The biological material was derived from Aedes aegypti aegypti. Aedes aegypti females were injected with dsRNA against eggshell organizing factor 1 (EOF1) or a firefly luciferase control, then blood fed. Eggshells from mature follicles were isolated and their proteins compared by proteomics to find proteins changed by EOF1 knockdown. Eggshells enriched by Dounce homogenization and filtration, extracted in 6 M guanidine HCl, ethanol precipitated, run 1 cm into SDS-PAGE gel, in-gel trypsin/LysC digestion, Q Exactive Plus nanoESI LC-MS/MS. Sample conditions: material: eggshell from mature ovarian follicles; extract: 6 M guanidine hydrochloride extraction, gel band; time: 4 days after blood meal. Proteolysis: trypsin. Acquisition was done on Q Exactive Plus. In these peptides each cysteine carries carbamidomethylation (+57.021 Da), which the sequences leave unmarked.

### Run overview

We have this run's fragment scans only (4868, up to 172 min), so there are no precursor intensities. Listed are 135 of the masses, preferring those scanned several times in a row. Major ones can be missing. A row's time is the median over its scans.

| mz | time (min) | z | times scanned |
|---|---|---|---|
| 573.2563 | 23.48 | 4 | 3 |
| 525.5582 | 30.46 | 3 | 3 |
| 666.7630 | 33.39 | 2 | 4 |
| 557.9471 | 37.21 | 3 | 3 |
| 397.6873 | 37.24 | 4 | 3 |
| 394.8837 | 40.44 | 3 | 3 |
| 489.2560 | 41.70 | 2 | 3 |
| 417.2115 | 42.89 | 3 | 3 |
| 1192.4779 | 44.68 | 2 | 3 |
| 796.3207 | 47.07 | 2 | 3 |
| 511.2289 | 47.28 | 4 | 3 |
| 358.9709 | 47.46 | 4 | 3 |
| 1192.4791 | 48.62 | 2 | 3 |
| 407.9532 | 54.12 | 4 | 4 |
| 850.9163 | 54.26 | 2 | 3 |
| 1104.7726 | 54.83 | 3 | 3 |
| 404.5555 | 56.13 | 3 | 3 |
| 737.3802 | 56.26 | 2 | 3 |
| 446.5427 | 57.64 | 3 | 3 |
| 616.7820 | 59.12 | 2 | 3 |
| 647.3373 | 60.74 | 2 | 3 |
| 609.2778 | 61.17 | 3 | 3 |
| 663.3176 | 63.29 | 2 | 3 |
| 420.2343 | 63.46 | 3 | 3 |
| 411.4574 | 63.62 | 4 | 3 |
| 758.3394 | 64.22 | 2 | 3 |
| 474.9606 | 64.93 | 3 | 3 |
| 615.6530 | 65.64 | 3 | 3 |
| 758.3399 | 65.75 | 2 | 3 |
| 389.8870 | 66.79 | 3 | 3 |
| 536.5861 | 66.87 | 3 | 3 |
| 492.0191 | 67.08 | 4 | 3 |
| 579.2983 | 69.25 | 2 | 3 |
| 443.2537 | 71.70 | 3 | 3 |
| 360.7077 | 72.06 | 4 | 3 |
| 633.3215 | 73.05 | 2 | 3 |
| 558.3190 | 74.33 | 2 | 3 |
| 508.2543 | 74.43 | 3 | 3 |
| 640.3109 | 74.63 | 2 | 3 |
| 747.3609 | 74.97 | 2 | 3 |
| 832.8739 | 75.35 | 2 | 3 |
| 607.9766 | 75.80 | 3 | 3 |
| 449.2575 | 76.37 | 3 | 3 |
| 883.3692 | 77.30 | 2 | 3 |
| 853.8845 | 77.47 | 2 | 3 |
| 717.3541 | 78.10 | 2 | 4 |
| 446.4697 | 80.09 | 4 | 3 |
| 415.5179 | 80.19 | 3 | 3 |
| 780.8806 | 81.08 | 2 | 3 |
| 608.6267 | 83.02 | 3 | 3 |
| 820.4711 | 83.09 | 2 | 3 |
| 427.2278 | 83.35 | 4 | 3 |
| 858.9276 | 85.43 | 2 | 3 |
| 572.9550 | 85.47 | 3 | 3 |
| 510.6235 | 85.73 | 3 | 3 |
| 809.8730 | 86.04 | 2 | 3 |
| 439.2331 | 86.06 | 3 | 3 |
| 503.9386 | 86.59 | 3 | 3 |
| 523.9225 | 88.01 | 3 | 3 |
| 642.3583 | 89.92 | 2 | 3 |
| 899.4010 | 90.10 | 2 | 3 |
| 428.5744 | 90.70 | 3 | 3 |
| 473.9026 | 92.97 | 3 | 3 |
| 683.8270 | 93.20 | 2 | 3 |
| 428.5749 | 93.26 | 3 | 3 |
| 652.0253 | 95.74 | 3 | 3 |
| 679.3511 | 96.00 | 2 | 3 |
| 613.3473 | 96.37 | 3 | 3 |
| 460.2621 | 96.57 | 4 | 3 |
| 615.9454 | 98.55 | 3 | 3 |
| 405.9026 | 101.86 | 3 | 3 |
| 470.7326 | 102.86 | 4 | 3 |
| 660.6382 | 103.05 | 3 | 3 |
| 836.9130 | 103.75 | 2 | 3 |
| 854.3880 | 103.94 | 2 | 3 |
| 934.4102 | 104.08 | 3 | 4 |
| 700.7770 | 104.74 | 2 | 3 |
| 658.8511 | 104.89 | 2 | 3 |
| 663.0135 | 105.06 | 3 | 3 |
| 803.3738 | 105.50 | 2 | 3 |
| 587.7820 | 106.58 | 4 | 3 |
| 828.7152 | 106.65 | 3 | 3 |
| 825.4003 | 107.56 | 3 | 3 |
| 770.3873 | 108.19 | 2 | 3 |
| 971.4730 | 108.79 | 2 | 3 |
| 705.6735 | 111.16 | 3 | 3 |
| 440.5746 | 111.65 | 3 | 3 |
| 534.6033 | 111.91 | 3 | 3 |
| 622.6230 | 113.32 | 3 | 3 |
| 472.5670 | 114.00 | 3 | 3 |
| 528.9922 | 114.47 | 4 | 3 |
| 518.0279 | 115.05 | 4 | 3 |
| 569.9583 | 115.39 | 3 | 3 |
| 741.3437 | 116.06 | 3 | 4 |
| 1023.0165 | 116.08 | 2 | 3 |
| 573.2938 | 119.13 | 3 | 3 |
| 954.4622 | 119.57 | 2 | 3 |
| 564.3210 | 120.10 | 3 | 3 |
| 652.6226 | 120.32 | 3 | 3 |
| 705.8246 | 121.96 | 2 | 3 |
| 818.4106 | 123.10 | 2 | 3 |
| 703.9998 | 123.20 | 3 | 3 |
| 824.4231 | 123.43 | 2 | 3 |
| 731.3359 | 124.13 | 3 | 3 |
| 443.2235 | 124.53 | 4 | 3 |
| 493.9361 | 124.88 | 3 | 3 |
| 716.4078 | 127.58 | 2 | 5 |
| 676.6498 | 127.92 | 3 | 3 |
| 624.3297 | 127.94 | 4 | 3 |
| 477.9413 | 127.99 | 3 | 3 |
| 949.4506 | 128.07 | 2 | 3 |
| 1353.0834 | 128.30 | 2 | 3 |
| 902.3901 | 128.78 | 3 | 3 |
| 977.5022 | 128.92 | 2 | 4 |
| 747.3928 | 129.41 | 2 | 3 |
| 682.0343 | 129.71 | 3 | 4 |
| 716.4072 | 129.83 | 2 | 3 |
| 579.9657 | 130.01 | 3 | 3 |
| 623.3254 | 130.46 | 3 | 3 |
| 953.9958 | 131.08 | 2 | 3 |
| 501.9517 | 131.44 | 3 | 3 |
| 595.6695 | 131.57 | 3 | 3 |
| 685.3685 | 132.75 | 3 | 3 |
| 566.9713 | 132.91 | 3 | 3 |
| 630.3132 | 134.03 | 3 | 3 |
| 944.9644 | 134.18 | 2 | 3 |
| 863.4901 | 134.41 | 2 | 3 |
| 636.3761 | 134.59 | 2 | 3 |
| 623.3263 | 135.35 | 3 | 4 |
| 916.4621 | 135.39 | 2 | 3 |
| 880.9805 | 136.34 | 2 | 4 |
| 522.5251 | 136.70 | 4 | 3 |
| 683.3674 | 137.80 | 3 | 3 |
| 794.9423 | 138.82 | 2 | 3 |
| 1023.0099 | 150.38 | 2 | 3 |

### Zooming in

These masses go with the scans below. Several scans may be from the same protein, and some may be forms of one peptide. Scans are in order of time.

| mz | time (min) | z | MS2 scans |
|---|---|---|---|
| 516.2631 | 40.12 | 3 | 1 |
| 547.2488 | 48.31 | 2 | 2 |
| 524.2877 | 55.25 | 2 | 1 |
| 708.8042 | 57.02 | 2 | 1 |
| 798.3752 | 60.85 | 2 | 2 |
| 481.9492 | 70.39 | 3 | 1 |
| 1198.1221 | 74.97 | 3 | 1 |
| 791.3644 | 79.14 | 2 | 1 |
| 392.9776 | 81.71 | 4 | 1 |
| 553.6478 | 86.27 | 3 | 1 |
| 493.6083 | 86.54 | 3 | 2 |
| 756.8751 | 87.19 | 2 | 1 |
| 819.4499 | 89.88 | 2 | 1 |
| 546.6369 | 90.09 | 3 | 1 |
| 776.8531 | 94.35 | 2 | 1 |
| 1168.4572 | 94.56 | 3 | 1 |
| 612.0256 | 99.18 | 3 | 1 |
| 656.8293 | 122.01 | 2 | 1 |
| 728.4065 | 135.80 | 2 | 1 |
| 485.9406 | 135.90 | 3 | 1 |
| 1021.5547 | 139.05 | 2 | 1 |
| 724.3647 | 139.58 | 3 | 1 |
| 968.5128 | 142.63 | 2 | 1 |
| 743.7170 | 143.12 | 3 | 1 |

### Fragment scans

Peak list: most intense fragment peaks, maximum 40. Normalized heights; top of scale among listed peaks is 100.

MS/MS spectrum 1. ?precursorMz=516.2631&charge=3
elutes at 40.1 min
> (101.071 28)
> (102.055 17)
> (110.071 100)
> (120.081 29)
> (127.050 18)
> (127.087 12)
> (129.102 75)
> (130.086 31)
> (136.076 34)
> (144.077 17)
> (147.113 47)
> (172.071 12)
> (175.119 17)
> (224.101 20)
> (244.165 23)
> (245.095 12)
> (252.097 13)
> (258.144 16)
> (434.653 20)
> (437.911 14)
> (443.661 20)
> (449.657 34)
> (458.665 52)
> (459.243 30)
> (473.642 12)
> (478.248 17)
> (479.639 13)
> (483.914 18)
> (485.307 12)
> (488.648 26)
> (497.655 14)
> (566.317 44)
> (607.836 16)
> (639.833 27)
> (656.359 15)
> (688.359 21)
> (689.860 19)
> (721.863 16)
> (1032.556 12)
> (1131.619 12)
Peak assignments:
- imm(Q), 101.071
- y1-H2O, 129.102
- y1-NH3, 130.086
- imm(Y), 136.076
- a2, 144.077
- y1, 147.113
- b2, 172.071
- b3-NH3, 252.097
- y2-NH3, 258.144
- y11(3+), 459.243
- y12(3+), 478.248
- y4, 485.307
- y9(2+), 566.317
- y10-CH4SO(2+), 607.836
- y10(2+), 639.833
- y11-CH4SO(2+), 656.359
- y11(2+), 688.359
- y8, 1032.556
- y9, 1131.619
Proposed peptides: {"NGPM[Oxidation]VNNYRPIQK": "99%"}
Source protein: Carbonic anhydrase (Q1HR09)

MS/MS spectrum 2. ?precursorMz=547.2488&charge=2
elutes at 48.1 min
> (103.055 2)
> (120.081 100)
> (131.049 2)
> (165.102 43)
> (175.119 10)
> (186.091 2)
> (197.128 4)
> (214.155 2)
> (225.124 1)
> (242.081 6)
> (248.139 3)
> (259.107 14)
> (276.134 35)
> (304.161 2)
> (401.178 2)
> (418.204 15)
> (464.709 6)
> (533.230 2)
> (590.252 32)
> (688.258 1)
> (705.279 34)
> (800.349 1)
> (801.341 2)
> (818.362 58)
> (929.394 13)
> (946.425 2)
Peak assignments:
- imm(F), 120.081
- y1, 175.119
- a2, 248.139
- b2-NH3, 259.107
- b2, 276.134
- y2, 304.161
- y3-NH3, 401.178
- y3, 418.204
- y8-H2O(2+), 464.709
- y4, 533.230
- y5, 590.252
- y6-NH3, 688.258
- y6, 705.279
- y7-H2O, 800.349
- y7-NH3, 801.341
- y7, 818.362
- y8-NH3, 929.394
- y8, 946.425
Proposed peptides: {"FQIDGDNER": "99%"}
Source protein: Yellow-g2 (5574004, A0A903UNF4)

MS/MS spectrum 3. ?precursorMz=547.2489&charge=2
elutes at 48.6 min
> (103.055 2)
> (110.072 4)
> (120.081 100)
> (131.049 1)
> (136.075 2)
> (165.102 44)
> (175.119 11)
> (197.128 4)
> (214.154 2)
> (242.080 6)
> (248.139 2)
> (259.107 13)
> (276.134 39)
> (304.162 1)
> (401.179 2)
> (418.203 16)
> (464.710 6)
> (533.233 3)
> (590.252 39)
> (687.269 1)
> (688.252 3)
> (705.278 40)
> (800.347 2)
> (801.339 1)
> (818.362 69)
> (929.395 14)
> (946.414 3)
The same precursor as scan 2. Recurring here: that scan's y1, y2, y3, y4, y5, y6, y7 and y8.
Peak assignments:
- imm(F), 120.081
- y1, 175.119
- a2, 248.139
- b2-NH3, 259.107
- b2, 276.134
- y2, 304.162
- y3-NH3, 401.179
- y3, 418.203
- y8-H2O(2+), 464.710
- y4, 533.233
- y5, 590.252
- y6-H2O, 687.269
- y6-NH3, 688.252
- y6, 705.278
- y7-H2O, 800.347
- y7-NH3, 801.339
- y7, 818.362
- y8-NH3, 929.395
- y8, 946.414
Proposed peptides: {"FQIDGDNER": "99%"}
Source protein: Yellow-g2 (5574004, A0A903UNF4)

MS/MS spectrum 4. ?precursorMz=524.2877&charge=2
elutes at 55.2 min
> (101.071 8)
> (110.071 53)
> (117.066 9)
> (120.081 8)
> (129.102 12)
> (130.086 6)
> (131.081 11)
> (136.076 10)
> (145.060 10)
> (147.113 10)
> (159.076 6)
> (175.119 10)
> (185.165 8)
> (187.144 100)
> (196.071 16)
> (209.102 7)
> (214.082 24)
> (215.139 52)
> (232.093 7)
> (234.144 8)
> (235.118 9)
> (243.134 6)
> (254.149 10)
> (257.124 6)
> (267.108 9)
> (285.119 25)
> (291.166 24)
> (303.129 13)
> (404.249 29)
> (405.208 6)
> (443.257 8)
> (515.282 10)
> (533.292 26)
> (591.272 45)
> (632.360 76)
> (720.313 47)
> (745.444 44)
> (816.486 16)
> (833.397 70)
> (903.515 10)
Peak assignments:
- a2, 117.066
- y1-H2O, 129.102
- y1-NH3, 130.086
- int. SA-CO, 131.081
- b2, 145.060
- y1, 147.113
- int. SA, 159.076
- b3-H2O, 214.082
- int. EL-CO, 215.139
- b3, 232.093
- y2, 234.144
- int. EL, 243.134
- b4-H2O, 285.119
- y3, 291.166
- b4, 303.129
- y4, 404.249
- y9-H2O(2+), 443.257
- b6, 515.282
- y5, 533.292
- y6, 632.360
- y7, 745.444
- y8, 816.486
- y9, 903.515
Proposed peptides: {"GSSAIVELGSK": "99%"}
Source protein: Yellow-g2 (5574004, A0A903UNF4)

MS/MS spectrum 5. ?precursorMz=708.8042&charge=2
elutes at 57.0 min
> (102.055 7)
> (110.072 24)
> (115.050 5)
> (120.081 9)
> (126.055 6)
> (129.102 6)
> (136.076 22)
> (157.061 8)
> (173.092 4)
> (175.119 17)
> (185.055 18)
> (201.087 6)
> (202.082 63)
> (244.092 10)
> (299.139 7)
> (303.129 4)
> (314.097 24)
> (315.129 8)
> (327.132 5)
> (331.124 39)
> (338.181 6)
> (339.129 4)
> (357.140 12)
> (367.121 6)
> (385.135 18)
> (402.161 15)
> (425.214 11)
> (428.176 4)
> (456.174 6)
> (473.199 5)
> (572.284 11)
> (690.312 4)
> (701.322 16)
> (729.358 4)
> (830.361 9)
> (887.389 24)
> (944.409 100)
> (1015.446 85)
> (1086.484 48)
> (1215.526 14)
Peak assignments:
- imm(E), 102.055
- int. GG, 115.050
- imm(F), 120.081
- imm(Y), 136.076
- int. EA-CO, 173.092
- y1, 175.119
- b2-NH3, 185.055
- int. EA, 201.087
- b2, 202.082
- int. NE, 244.092
- a3, 303.129
- b3-NH3, 314.097
- int. NEA, 315.129
- b3, 331.124
- y2, 338.181
- b4-NH3, 385.135
- b4, 402.161
- y3, 425.214
- b5-NH3, 456.174
- b5, 473.199
- y4, 572.284
- y5, 701.322
- y6, 830.361
- y7, 887.389
- y8, 944.409
- y9, 1015.446
- y10, 1086.484
- y11, 1215.526
Proposed peptides: {"SNEAAGGEEFSYR": "99%"}
Source protein: Carbonic anhydrase (Q1HR09)

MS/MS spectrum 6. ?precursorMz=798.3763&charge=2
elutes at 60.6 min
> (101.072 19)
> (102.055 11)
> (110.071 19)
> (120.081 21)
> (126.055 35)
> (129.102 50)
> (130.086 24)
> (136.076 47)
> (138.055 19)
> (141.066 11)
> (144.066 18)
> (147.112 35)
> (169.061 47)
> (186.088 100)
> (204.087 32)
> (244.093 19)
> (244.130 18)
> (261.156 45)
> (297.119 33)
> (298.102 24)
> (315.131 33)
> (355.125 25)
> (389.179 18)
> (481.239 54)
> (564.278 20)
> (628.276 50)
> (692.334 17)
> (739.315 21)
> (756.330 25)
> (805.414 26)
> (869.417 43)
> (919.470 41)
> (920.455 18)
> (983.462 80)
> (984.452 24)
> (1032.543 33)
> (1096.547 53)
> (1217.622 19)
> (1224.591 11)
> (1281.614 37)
Peak assignments:
- imm(Q), 101.072
- imm(E), 102.055
- y1-H2O, 129.102
- y1-NH3, 130.086
- imm(Y), 136.076
- y1, 147.112
- b2-NH3, 169.061
- b2, 186.088
- int. NE, 244.093
- y2-NH3, 244.130
- y2, 261.156
- b3-H2O, 297.119
- b3-NH3, 298.102
- b3, 315.131
- b4-NH3, 355.125
- y4, 481.239
- y5-CH4SO, 564.278
- y5, 628.276
- y6-CH4SO, 692.334
- y6-NH3, 739.315
- y6, 756.330
- y7-CH4SO, 805.414
- y7, 869.417
- y8, 983.462
- y9-CH4SO, 1032.543
- y9, 1096.547
- y11-CH4SO, 1217.622
- y10, 1224.591
- y11, 1281.614
Proposed peptides: {"ANEGQLNLQM[Oxidation]GYNK": "99%"}
Source protein: Calponin (AaeL_AAEL008303, A0A1S4FJ27)

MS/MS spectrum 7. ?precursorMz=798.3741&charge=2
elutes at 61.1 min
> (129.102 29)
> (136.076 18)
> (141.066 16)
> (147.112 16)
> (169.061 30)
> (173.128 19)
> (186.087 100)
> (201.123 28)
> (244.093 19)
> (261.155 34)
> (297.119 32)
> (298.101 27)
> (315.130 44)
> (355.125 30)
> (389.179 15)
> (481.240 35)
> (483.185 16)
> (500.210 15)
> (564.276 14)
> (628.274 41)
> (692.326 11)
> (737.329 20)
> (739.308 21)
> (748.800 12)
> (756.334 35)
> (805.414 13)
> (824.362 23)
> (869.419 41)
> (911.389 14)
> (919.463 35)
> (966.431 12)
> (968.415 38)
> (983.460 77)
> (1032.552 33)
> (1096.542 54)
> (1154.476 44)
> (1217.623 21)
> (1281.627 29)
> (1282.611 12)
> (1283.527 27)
The same precursor as scan 6. The peaks in common include scan 6's y2, y4, y5, y6, y7, y8, y9 and y11.
Peak assignments:
- y1-H2O, 129.102
- imm(Y), 136.076
- y1, 147.112
- b2-NH3, 169.061
- b2, 186.087
- int. NE, 244.093
- y2, 261.155
- b3-H2O, 297.119
- b3-NH3, 298.101
- b3, 315.130
- b4-NH3, 355.125
- y4, 481.240
- b5-NH3, 483.185
- b5, 500.210
- y5-CH4SO, 564.276
- y5, 628.274
- y6-NH3, 739.308
- y6, 756.334
- y7-CH4SO, 805.414
- y7, 869.419
- y8-CH4SO, 919.463
- y8-NH3, 966.431
- y8, 983.460
- y9-CH4SO, 1032.552
- y9, 1096.542
- y11-CH4SO, 1217.623
- y11, 1281.627
Proposed peptides: {"ANEGQLNLQM[Oxidation]GYNK": "99%"}
Source protein: Calponin (AaeL_AAEL008303, A0A1S4FJ27)

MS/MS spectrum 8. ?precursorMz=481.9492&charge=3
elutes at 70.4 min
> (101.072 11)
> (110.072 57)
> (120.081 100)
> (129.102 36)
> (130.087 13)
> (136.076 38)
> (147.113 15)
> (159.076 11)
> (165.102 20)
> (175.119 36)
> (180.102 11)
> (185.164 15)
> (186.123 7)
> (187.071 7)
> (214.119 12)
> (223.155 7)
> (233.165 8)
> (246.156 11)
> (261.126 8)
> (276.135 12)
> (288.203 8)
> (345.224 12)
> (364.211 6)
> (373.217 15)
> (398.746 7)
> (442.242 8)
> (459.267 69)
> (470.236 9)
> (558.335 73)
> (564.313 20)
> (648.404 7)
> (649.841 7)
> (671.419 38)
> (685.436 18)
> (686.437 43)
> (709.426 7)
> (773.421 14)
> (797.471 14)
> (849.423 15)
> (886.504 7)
Peak assignments:
- y1, 175.119
- y2, 246.156
- b2, 261.126
- y3, 345.224
- y4-NH3, 442.242
- y4, 459.267
- y5, 558.335
- y6, 671.419
- b7-CH4SO, 709.426
- b7, 773.421
- b8, 886.504
Proposed peptides: {"LM[Oxidation]KPTSVLVNVAR": "99%"}
Source protein: Glyoxylate reductase/hydroxypyruvate reductase (5564976, A0A6I8TAN2)

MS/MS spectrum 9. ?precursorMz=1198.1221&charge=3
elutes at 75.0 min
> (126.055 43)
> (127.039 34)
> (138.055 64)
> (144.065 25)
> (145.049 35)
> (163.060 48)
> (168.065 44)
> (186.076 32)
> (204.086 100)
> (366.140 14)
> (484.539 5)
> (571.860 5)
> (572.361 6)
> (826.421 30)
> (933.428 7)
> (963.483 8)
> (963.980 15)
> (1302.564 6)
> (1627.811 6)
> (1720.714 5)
Peak assignments: none
Proposed peptides: unknown

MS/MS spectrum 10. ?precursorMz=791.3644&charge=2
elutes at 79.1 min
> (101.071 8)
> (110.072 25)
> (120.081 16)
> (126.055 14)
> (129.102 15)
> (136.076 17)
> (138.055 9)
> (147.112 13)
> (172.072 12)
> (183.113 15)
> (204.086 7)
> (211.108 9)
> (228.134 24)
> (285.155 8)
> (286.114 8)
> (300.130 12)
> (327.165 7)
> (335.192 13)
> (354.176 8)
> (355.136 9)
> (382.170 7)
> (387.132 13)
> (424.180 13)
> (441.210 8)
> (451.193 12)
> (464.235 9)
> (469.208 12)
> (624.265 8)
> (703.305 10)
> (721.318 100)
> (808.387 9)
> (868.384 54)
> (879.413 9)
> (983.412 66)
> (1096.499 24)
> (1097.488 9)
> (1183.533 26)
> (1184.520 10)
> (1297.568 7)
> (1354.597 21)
Peak assignments:
- imm(F), 120.081
- y1-H2O, 129.102
- y1, 147.112
- int. NG, 172.072
- b2-NH3, 211.108
- b2, 228.134
- b3, 285.155
- int. NGN, 286.114
- y3, 335.192
- b4-NH3, 382.170
- int. PCE, 387.132
- y4, 464.235
- b5-NH3, 469.208
- y5, 624.265
- y6-H2O, 703.305
- y6, 721.318
- y7, 868.384
- y8, 983.412
- y9, 1096.499
- y10, 1183.533
- y11, 1297.568
- y12, 1354.597
Proposed peptides: {"INGNSIDFPCESTK": "99%"}
Source protein: Yellow-g2 (5574004, A0A903UNF4)

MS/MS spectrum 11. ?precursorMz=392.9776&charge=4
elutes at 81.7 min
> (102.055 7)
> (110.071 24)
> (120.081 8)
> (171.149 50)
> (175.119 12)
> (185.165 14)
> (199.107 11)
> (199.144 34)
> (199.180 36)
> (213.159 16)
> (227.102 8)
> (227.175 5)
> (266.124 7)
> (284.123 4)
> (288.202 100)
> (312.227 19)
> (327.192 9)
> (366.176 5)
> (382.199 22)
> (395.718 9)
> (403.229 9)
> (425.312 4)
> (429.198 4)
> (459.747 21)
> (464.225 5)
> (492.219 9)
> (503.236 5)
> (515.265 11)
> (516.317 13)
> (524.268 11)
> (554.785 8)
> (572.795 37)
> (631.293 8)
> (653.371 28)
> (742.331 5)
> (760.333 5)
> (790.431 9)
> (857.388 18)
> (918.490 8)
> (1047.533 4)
Peak assignments:
- imm(E), 102.055
- imm(H), 110.071
- a2, 171.149
- y1, 175.119
- int. VL-CO, 185.165
- int. PE-CO, 199.107
- b2, 199.144
- int. LI-CO, 199.180
- int. VL, 213.159
- int. PE, 227.102
- int. LI, 227.175
- int. GAH, 266.124
- int. PEG, 284.123
- y2, 288.202
- b3, 312.227
- y5(2+), 327.192
- int. HID, 366.176
- y10(3+), 382.199
- y6(2+), 395.718
- y3, 403.229
- b4, 425.312
- y8(2+), 459.747
- int. PEGAH, 492.219
- int. HHID, 503.236
- y9-H2O(2+), 515.265
- y4, 516.317
- y9(2+), 524.268
- y10(2+), 572.795
- y5, 653.371
- y6, 790.431
- y8, 918.490
- y9, 1047.533
Proposed peptides: {"VVLIPEGAHHIDLR": "99%"}
Source protein: Lysosomal Pro-X carboxypeptidase (5579822, Q179R9)

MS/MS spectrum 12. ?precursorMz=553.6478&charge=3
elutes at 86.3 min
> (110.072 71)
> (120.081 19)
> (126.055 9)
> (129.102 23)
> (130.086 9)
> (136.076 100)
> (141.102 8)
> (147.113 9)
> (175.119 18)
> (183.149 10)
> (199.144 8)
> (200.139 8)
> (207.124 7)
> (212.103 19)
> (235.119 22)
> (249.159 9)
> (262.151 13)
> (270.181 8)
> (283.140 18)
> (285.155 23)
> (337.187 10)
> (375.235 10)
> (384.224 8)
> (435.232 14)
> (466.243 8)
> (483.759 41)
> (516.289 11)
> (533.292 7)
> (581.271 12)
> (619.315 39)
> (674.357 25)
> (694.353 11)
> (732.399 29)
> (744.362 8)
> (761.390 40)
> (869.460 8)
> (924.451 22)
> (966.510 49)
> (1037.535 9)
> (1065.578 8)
Peak assignments:
- imm(H), 110.072
- y1, 175.119
- a2, 183.149
- int. AVV, 270.181
- int. PNA, 283.140
- int. NAV, 285.155
- int. NAVV, 384.224
- y8(2+), 435.232
- y9(2+), 483.759
- y10(2+), 533.292
- y6, 619.315
- y7, 732.399
- y8, 869.460
- y9, 966.510
- y10, 1065.578
Proposed peptides: {"LPNAVVVPHLGSATQR": "90%"}
Source protein: Glyoxylate reductase/hydroxypyruvate reductase (5564976, A0A6I8TAN2)

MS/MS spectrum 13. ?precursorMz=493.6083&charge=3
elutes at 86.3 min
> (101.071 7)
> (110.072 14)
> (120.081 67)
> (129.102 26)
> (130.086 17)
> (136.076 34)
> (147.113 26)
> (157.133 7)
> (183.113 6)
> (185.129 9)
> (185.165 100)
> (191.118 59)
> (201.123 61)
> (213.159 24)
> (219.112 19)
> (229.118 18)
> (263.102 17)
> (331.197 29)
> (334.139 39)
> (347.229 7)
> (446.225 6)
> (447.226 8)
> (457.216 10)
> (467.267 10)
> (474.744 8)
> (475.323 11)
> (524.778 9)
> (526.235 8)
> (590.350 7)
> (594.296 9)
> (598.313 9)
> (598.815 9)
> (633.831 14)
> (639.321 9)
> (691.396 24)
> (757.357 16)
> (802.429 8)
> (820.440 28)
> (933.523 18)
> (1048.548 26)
Peak assignments:
- imm(F), 120.081
- y1-H2O, 129.102
- y1-NH3, 130.086
- y1, 147.113
- int. IA-CO, 157.133
- int. TV-H2O, 183.113
- int. IA, 185.129
- a2, 185.165
- int. AF-CO, 191.118
- int. TV, 201.123
- b2, 213.159
- int. AF, 219.112
- int. DL, 229.118
- int. FD, 263.102
- int. AFD, 334.139
- y3, 347.229
- int. TDKT, 446.225
- int. IAFD, 447.226
- y8(2+), 467.267
- y4, 475.323
- y9(2+), 524.778
- y5, 590.350
- y10(2+), 598.313
- y10(2+) iso1, 598.815
- y11(2+), 633.831
- y6, 691.396
- y7-H2O, 802.429
- y7, 820.440
- y8, 933.523
- y9, 1048.548
Proposed peptides: {"VIAFDLETDKTVK": "99%"}
Source protein: Yellow-g2 (5574004, A0A903UNF4)

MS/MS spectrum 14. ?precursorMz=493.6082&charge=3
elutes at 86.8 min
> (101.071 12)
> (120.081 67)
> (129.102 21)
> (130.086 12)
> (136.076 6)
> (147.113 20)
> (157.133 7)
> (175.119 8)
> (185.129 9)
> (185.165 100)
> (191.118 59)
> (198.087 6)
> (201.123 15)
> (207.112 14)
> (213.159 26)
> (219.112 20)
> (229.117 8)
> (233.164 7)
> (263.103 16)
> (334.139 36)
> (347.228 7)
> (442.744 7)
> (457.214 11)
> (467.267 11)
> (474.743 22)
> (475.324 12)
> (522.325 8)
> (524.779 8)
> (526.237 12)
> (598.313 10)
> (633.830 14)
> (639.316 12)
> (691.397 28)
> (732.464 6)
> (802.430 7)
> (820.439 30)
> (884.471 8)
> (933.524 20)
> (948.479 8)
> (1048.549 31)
Same precursor as scan 13. The peaks in common include that scan's y6, y7, y8, y8(2+), y9, y9(2+), y10(2+) and y11(2+).
Peak assignments:
- imm(F), 120.081
- y1-H2O, 129.102
- y1-NH3, 130.086
- y1, 147.113
- int. IA-CO, 157.133
- int. IA, 185.129
- a2, 185.165
- int. AF-CO, 191.118
- int. TV, 201.123
- b2, 213.159
- int. AF, 219.112
- int. DL, 229.117
- int. FD, 263.103
- int. AFD, 334.139
- y3, 347.228
- y8(2+), 467.267
- y4, 475.324
- y9(2+), 524.779
- y10(2+), 598.313
- y11(2+), 633.830
- y6, 691.397
- y7-H2O, 802.430
- y7, 820.439
- y8, 933.524
- y9, 1048.549
Proposed peptides: {"VIAFDLETDKTVK": "99%"}
Source protein: Yellow-g2 (5574004, A0A903UNF4)

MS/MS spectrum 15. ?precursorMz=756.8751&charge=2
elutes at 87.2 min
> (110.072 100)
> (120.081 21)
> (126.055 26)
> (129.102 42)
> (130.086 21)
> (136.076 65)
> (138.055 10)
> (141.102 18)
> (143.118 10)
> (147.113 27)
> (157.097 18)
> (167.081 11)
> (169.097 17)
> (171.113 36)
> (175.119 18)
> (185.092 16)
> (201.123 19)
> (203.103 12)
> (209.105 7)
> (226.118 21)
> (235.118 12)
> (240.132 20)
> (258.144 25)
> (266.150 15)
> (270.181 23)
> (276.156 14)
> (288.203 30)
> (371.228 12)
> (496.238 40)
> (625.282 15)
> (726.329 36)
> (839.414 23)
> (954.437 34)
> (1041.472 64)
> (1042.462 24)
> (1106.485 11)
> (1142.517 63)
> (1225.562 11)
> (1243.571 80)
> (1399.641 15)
Peak assignments:
- y1-H2O, 129.102
- y1-NH3, 130.086
- imm(Y), 136.076
- a2, 143.118
- y1, 147.113
- int. GV, 157.097
- b2, 171.113
- int. TT-H2O, 185.092
- int. VT, 201.123
- int. TT, 203.103
- y2-H2O, 258.144
- b3, 270.181
- y2, 276.156
- b4, 371.228
- y4, 496.238
- y5, 625.282
- y6, 726.329
- y7, 839.414
- y8, 954.437
- y9, 1041.472
- y10, 1142.517
- y11-H2O, 1225.562
- y11, 1243.571
Proposed peptides: {"LGVTTSDITEGYEK": "99%"}
Source protein: T-complex protein 1 subunit theta (AaeL_AAEL012746, Q16L72)

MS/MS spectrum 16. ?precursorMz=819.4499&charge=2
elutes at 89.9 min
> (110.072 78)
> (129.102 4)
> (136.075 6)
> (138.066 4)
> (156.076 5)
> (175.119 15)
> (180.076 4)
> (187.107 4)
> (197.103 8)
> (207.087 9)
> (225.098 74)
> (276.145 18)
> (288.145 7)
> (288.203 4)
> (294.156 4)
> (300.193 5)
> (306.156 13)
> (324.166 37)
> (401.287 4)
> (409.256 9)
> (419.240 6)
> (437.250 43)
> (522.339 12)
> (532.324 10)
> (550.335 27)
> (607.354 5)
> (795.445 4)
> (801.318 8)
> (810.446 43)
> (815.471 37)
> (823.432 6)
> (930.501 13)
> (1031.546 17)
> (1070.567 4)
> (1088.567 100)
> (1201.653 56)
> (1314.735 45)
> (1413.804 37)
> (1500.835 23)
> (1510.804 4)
Peak assignments:
- imm(H), 110.072
- y1, 175.119
- int. SV, 187.107
- a2, 197.103
- b2-H2O, 207.087
- b2, 225.098
- y2, 288.203
- int. SVL, 300.193
- b3-H2O, 306.156
- b3, 324.166
- y3, 401.287
- a4, 409.256
- b4-H2O, 419.240
- b4, 437.250
- a5, 522.339
- b5-H2O, 532.324
- b5, 550.335
- b6, 607.354
- precursor-H2O(2+), 810.446
- y8, 815.471
- b8, 823.432
- y9, 930.501
- y10, 1031.546
- y11-H2O, 1070.567
- y11, 1088.567
- y12, 1201.653
- y13, 1314.735
- y14, 1413.804
- y15, 1500.835
Proposed peptides: {"HSVLLGTDGSNGVILR": "99%"}
Source protein: Yellow-g2 (5574004, A0A903UNF4)

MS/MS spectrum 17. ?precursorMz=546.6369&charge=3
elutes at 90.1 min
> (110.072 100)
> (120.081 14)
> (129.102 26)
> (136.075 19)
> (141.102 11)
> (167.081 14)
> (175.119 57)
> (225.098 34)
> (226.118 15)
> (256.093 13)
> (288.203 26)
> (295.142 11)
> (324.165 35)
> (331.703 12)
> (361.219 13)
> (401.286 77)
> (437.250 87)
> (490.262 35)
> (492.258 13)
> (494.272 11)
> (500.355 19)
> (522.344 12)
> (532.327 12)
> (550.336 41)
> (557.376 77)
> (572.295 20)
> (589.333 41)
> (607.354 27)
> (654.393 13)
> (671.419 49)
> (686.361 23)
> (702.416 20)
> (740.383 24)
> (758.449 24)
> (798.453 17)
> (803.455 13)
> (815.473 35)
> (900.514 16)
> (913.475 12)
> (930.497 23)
Same neutral mass as scan 16, at another charge and at about the same time. Recurring here: scan 16's b4, b5, b6, y1, y2, y3, y8 and y9.
Peak assignments:
- imm(H), 110.072
- y1, 175.119
- b2, 225.098
- y2, 288.203
- b3, 324.165
- y3, 401.286
- b4, 437.250
- y4, 500.355
- b5-H2O, 532.327
- b5, 550.336
- y5, 557.376
- b6, 607.354
- y6-NH3, 654.393
- y6, 671.419
- y7, 758.449
- y8, 815.473
- y9-NH3, 913.475
- y9, 930.497
Proposed peptides: {"HSVLLGTDGSNGVILR": "99%"}
Source protein: Yellow-g2 (5574004, A0A903UNF4)

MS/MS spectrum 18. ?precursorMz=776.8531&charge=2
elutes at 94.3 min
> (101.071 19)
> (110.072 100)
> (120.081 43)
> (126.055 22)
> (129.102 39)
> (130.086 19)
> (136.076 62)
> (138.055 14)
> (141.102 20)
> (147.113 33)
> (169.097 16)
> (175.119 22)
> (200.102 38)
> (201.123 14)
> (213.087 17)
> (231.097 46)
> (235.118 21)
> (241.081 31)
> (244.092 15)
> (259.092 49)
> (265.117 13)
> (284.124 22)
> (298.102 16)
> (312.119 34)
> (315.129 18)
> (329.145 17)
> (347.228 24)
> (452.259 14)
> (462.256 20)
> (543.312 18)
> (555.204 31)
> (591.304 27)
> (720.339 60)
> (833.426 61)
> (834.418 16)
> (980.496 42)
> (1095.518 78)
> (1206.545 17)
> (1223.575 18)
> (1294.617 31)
Peak assignments:
- imm(Q), 101.071
- imm(F), 120.081
- y1-H2O, 129.102
- y1-NH3, 130.086
- y1, 147.113
- int. AQ, 200.102
- int. TV, 201.123
- a2, 231.097
- b2-H2O, 241.081
- int. QD, 244.092
- b2, 259.092
- b3-H2O, 312.119
- int. AQD, 315.129
- int. EAQ, 329.145
- y3, 347.228
- y4, 462.256
- b5-H2O, 555.204
- y5, 591.304
- y6, 720.339
- y7, 833.426
- y8, 980.496
- y9, 1095.518
- y10-NH3, 1206.545
- y10, 1223.575
- y11, 1294.617
Proposed peptides: {"EEAQDFLEEDTVK": "99%"}
Source protein: Heat shock protein 83 (AaeL_AAEL012827, A0A1S4FX86)

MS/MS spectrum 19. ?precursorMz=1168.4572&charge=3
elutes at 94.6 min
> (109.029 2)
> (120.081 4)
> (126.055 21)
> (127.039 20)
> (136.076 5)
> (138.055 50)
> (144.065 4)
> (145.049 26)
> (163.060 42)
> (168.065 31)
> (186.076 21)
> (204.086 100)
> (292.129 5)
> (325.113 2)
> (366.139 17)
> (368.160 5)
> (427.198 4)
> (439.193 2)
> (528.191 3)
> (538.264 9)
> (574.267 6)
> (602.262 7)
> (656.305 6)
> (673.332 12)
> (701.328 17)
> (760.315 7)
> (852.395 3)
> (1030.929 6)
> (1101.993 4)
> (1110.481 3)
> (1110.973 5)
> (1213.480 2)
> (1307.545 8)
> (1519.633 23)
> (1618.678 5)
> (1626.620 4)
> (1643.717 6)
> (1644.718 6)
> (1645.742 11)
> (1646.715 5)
Peak assignments: none
Proposed peptides: none found

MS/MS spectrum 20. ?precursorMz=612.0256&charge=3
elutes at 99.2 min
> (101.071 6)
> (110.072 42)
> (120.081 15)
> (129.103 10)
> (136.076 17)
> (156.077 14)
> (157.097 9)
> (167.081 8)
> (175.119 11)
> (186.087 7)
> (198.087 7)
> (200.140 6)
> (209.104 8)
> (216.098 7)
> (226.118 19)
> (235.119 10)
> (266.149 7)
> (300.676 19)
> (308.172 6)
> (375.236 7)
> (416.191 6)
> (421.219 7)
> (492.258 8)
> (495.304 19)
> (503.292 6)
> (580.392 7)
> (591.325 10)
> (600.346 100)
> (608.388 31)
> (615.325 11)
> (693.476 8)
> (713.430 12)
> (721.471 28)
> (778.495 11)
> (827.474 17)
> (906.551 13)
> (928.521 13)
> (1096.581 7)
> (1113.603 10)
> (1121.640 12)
Peak assignments:
- imm(Q), 101.071
- y1, 175.119
- int. GQ, 186.087
- int. TN-H2O, 198.087
- int. TN, 216.098
- int. PQ, 226.118
- y5(2+), 300.676
- y3, 375.236
- b4, 495.304
- y4, 503.292
- a5, 580.392
- y5, 600.346
- b5, 608.388
- a6, 693.476
- y6, 713.430
- b6, 721.471
- b7, 778.495
- y7, 827.474
- b8, 906.551
- y8, 928.521
- y10-NH3, 1096.581
- y10, 1113.603
- b10, 1121.640
Proposed peptides: {"RPLQLIGQTNLPQSIR": "99%"}
Source protein: Carbonic anhydrase (Q1HR09)

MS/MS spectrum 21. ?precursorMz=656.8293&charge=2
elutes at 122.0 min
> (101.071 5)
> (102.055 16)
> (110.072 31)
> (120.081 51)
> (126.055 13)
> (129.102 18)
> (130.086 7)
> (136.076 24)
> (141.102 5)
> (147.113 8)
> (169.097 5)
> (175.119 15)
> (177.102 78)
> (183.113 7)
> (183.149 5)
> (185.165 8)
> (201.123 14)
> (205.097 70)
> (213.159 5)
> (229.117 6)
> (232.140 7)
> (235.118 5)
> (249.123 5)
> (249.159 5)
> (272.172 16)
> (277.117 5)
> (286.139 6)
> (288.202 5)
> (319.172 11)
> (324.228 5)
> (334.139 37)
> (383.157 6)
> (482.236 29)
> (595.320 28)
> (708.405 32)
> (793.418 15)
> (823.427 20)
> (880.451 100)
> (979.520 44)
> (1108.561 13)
Peak assignments:
- imm(E), 102.055
- imm(F), 120.081
- imm(Y), 136.076
- y1, 175.119
- a2, 177.102
- int. EV-CO, 201.123
- b2, 205.097
- int. EV, 229.117
- y2, 232.140
- int. FE-CO, 249.123
- int. FE, 277.117
- int. EVG, 286.139
- y3, 319.172
- b3, 334.139
- y4, 482.236
- y5, 595.320
- y6, 708.405
- y7, 823.427
- y8, 880.451
- y9, 979.520
- y10, 1108.561
Proposed peptides: {"GFEVGDIIYSGR": "99%"}
Source protein: Glyoxylate reductase/hydroxypyruvate reductase (5564976, A0A6I8TAN2)

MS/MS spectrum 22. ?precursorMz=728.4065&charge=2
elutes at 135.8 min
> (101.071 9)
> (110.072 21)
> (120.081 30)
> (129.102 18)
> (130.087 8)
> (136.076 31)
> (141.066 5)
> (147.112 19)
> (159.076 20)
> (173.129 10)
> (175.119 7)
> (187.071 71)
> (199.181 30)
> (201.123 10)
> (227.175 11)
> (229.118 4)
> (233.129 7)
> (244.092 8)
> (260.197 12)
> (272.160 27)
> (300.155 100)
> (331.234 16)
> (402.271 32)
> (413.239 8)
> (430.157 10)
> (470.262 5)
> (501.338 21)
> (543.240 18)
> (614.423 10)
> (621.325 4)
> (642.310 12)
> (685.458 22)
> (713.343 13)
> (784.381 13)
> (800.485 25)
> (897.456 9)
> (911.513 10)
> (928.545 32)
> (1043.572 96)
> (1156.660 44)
Peak assignments:
- imm(Q), 101.071
- y1-H2O, 129.102
- y1-NH3, 130.087
- y1, 147.112
- a2, 159.076
- b2, 187.071
- int. II-CO, 199.181
- int. ID-CO, 201.123
- int. II, 227.175
- int. ID, 229.118
- int. DQ, 244.092
- y2, 260.197
- a3, 272.160
- b3, 300.155
- y3, 331.234
- y4, 402.271
- b4, 413.239
- int. DQDA, 430.157
- int. IIDQ, 470.262
- y5, 501.338
- y6, 614.423
- y7, 685.458
- y8, 800.485
- y9-NH3, 911.513
- y9, 928.545
- y10, 1043.572
- y11, 1156.660
Proposed peptides: {"GEIIDQDALVAALK": "99%"}
Source protein: Glyoxylate reductase/hydroxypyruvate reductase (5564976, A0A6I8TAN2)

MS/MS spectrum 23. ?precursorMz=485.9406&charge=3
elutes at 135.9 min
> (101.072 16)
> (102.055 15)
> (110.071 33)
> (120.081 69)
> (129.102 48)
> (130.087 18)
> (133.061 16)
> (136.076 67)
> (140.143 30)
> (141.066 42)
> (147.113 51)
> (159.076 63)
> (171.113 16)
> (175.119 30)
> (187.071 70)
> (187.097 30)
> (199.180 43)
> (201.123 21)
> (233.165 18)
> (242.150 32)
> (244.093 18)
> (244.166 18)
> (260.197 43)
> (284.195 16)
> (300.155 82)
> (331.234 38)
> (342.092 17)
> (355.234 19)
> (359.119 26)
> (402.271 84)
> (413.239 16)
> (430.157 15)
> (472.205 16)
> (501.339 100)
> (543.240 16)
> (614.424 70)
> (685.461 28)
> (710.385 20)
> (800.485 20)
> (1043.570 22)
Same neutral mass as scan 22, at another charge and at about the same time. Recurring here: scan 22's y2, y3, y4, y5, y6, y7, y8 and y10.
Peak assignments:
- imm(Q), 101.072
- imm(E), 102.055
- y1-H2O, 129.102
- y1-NH3, 130.087
- y1, 147.113
- a2, 159.076
- int. VA, 171.113
- b2, 187.071
- int. VAA, 242.150
- int. DQ, 244.093
- y2, 260.197
- int. ALV, 284.195
- b3, 300.155
- y3, 331.234
- int. ALVA, 355.234
- int. DQD, 359.119
- y4, 402.271
- b4, 413.239
- int. DQDA, 430.157
- int. IDQD, 472.205
- y5, 501.339
- y6, 614.424
- y7, 685.461
- y8, 800.485
- y10, 1043.570
Proposed peptides: {"GEIIDQDALVAALK": "99%"}
Source protein: Glyoxylate reductase/hydroxypyruvate reductase (5564976, A0A6I8TAN2)

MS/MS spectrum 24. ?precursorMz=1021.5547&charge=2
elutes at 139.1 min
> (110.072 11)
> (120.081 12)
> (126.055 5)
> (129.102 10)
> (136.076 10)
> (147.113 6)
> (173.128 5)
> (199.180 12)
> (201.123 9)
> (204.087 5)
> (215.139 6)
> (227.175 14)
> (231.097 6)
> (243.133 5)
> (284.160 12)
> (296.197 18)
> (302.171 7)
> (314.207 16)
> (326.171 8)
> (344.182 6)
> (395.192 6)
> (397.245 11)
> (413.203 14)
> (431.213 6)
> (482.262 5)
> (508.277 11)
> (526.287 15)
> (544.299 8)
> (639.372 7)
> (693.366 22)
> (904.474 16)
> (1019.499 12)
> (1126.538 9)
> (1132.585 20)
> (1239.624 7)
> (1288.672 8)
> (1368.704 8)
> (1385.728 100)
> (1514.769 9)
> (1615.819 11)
Peak assignments:
- y1-H2O, 129.102
- y1, 147.113
- int. LS-CO, 173.128
- a2, 199.180
- int. LS, 201.123
- int. LT, 215.139
- b2, 227.175
- int. TE, 231.097
- int. LE, 243.133
- int. SLT-H2O, 284.160
- b3-H2O, 296.197
- int. SLT, 302.171
- b3, 314.207
- int. LTE-H2O, 326.171
- int. LTE, 344.182
- int. SLTE, 431.213
- int. PGVLD, 482.262
- b6-H2O, 639.372
- y13(2+), 693.366
- y8, 904.474
- y9, 1019.499
- y10, 1132.585
- y12, 1288.672
- y13-NH3, 1368.704
- y13, 1385.728
- y14, 1514.769
- y15, 1615.819
Proposed peptides: {"LLSLTEPGVLDSNSNLEIK": "99%"}
Source protein: Heat shock protein 83 (AaeL_AAEL012827, A0A1S4FX86)

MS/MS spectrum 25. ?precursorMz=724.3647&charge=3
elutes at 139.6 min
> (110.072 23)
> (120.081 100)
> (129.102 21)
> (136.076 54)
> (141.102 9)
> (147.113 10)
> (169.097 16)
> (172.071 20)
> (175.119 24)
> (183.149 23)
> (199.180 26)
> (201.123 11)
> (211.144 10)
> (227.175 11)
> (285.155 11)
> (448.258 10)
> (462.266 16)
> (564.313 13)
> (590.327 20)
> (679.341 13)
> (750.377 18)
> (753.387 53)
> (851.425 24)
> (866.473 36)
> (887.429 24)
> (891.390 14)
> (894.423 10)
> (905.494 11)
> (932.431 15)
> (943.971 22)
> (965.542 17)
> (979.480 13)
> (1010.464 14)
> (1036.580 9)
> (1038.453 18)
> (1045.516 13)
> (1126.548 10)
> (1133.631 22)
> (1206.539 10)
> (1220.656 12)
Peak assignments:
- imm(F), 120.081
- imm(Y), 136.076
- y1, 175.119
- b4, 448.258
- y4, 564.313
- y5, 679.341
- y6, 750.377
- y7, 851.425
- b8, 932.431
- y8, 979.480
- b9, 1045.516
- y9, 1126.548
Proposed peptides: {"KYGVPEEEIFQTADLFER": "90%"}
Source protein: Calponin (AaeL_AAEL008303, A0A1S4FJ27)

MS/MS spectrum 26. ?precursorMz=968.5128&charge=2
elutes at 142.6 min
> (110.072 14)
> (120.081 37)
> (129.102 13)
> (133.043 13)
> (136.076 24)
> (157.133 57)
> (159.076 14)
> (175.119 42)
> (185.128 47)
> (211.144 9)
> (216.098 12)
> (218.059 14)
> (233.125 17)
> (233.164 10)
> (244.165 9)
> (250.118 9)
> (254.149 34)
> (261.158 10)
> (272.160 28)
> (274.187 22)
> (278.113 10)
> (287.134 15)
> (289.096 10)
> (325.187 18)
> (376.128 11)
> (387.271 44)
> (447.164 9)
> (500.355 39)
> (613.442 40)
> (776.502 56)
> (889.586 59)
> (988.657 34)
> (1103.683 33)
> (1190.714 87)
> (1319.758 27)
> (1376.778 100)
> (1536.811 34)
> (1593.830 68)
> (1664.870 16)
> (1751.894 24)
Peak assignments:
- imm(C(cam)), 133.043
- imm(Y), 136.076
- a2, 157.133
- int. SA, 159.076
- y1, 175.119
- b2, 185.128
- int. SAG, 216.098
- int. GC, 218.059
- a3, 244.165
- b3-H2O, 254.149
- b3, 272.160
- y2, 274.187
- int. AGC, 289.096
- b4-H2O, 325.187
- int. SAGC, 376.128
- y3, 387.271
- y4, 500.355
- y5, 613.442
- y6, 776.502
- y7, 889.586
- y8, 988.657
- y9, 1103.683
- y10, 1190.714
- y11, 1319.758
- y12, 1376.778
- y13, 1536.811
- y14, 1593.830
- y15, 1664.870
- y16, 1751.894
Proposed peptides: {"AISAGCGESDVLYLLLVR": "99%"}
Source protein: Yellow-g2 (5574004, A0A903UNF4)

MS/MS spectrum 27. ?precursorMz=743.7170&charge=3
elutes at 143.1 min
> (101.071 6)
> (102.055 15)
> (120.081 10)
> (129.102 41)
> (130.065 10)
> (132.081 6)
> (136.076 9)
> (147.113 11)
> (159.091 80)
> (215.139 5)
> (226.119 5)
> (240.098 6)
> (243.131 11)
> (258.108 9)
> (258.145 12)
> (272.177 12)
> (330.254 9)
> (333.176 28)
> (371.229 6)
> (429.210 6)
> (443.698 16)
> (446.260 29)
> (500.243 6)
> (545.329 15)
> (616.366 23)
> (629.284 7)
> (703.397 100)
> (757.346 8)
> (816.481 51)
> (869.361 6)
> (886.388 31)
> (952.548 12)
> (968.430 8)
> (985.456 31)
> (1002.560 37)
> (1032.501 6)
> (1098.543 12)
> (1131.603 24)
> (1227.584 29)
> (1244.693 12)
Peak assignments:
- imm(Q), 101.071
- imm(E), 102.055
- y1-H2O, 129.102
- y1, 147.113
- imm(W), 159.091
- b2-NH3, 226.119
- int. EQ-H2O, 240.098
- int. EQ, 258.108
- y2-H2O, 258.145
- y3, 333.176
- int. ISAV, 371.229
- int. LEW, 429.210
- b7(2+), 443.698
- y4, 446.260
- b4, 500.243
- y5, 545.329
- y6, 616.366
- b5, 629.284
- y7, 703.397
- b6, 757.346
- y8, 816.481
- b7-NH3, 869.361
- b7, 886.388
- b8-NH3, 968.430
- b8, 985.456
- y9, 1002.560
- b9, 1098.543
- y10, 1131.603
- b10, 1227.584
- y11, 1244.693
Proposed peptides: {"NKEQEQEVLEWISAVLGEK": "99%"}
Source protein: Calponin (AaeL_AAEL008303, A0A1S4FJ27)

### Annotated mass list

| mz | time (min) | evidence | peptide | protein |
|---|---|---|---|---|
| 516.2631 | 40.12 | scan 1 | NGPM[Oxidation]VNNYRPIQK | Carbonic anhydrase (Q1HR09) |
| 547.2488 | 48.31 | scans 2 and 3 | FQIDGDNER | Yellow-g2 (A0A903UNF4) |
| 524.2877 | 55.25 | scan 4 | GSSAIVELGSK | Yellow-g2 (A0A903UNF4) |
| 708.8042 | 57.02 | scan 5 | SNEAAGGEEFSYR | Carbonic anhydrase (Q1HR09) |
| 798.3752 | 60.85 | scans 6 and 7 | ANEGQLNLQM[Oxidation]GYNK | Calponin (A0A1S4FJ27) |
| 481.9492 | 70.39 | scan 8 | LM[Oxidation]KPTSVLVNVAR | Glyoxylate reductase/hydroxypyruvate reductase (A0A6I8TAN2) |
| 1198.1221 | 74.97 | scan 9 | not assigned | - |
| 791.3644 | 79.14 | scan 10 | INGNSIDFPCESTK | Yellow-g2 (A0A903UNF4) |
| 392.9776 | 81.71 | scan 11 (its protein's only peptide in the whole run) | VVLIPEGAHHIDLR | Lysosomal Pro-X carboxypeptidase (Q179R9) (rests on one peptide) |
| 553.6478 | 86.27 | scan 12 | LPNAVVVPHLGSATQR | Glyoxylate reductase/hydroxypyruvate reductase (A0A6I8TAN2) |
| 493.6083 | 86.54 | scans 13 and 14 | VIAFDLETDKTVK | Yellow-g2 (A0A903UNF4) |
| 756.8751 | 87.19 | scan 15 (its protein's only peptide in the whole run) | LGVTTSDITEGYEK | T-complex protein 1 subunit theta (Q16L72) (rests on one peptide) |
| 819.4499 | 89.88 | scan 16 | HSVLLGTDGSNGVILR | Yellow-g2 (A0A903UNF4) |
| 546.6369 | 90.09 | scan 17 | HSVLLGTDGSNGVILR | Yellow-g2 (A0A903UNF4) |
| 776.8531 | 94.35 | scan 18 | EEAQDFLEEDTVK | Heat shock protein 83 (A0A1S4FX86) |
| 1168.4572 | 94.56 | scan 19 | not assigned | - |
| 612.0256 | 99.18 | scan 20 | RPLQLIGQTNLPQSIR | Carbonic anhydrase (Q1HR09) |
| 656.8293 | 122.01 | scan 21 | GFEVGDIIYSGR | Glyoxylate reductase/hydroxypyruvate reductase (A0A6I8TAN2) |
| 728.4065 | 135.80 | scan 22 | GEIIDQDALVAALK | Glyoxylate reductase/hydroxypyruvate reductase (A0A6I8TAN2) |
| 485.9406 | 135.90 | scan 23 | GEIIDQDALVAALK | Glyoxylate reductase/hydroxypyruvate reductase (A0A6I8TAN2) |
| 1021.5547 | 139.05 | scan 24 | LLSLTEPGVLDSNSNLEIK | Heat shock protein 83 (A0A1S4FX86) |
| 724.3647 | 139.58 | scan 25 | KYGVPEEEIFQTADLFER | Calponin (A0A1S4FJ27) |
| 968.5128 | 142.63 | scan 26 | AISAGCGESDVLYLLLVR | Yellow-g2 (A0A903UNF4) |
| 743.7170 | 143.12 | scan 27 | NKEQEQEVLEWISAVLGEK | Calponin (A0A1S4FJ27) |

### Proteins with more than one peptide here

- Scans 1, 5 and 20: 3 peptides of Carbonic anhydrase (Q1HR09). These scans cover residues 112-124, 163-178 and 358-370 of its 379 residues.
- Scans 2, 3, 4, 10, 13, 14, 16, 17 and 26: 6 peptides of Yellow-g2 (5574004, A0A903UNF4). These scans cover residues 31-44, 63-71, 154-166, 222-239, 270-280 and 283-298 of its 379 residues.
- Scans 6, 7, 25 and 27: 3 peptides of Calponin (AaeL_AAEL008303, A0A1S4FJ27). These scans cover residues 5-23, 76-93 and 140-153 of its 169 residues.
- Scans 8, 12, 21, 22 and 23: 4 peptides of Glyoxylate reductase/hydroxypyruvate reductase (5564976, A0A6I8TAN2). These scans cover residues 196-207, 254-280 and 306-321 of its 349 residues.
- Scans 18 and 24: 2 peptides of Heat shock protein 83 (AaeL_AAEL012827, A0A1S4FX86). These scans cover residues 120-138 and 256-268 of its 795 residues.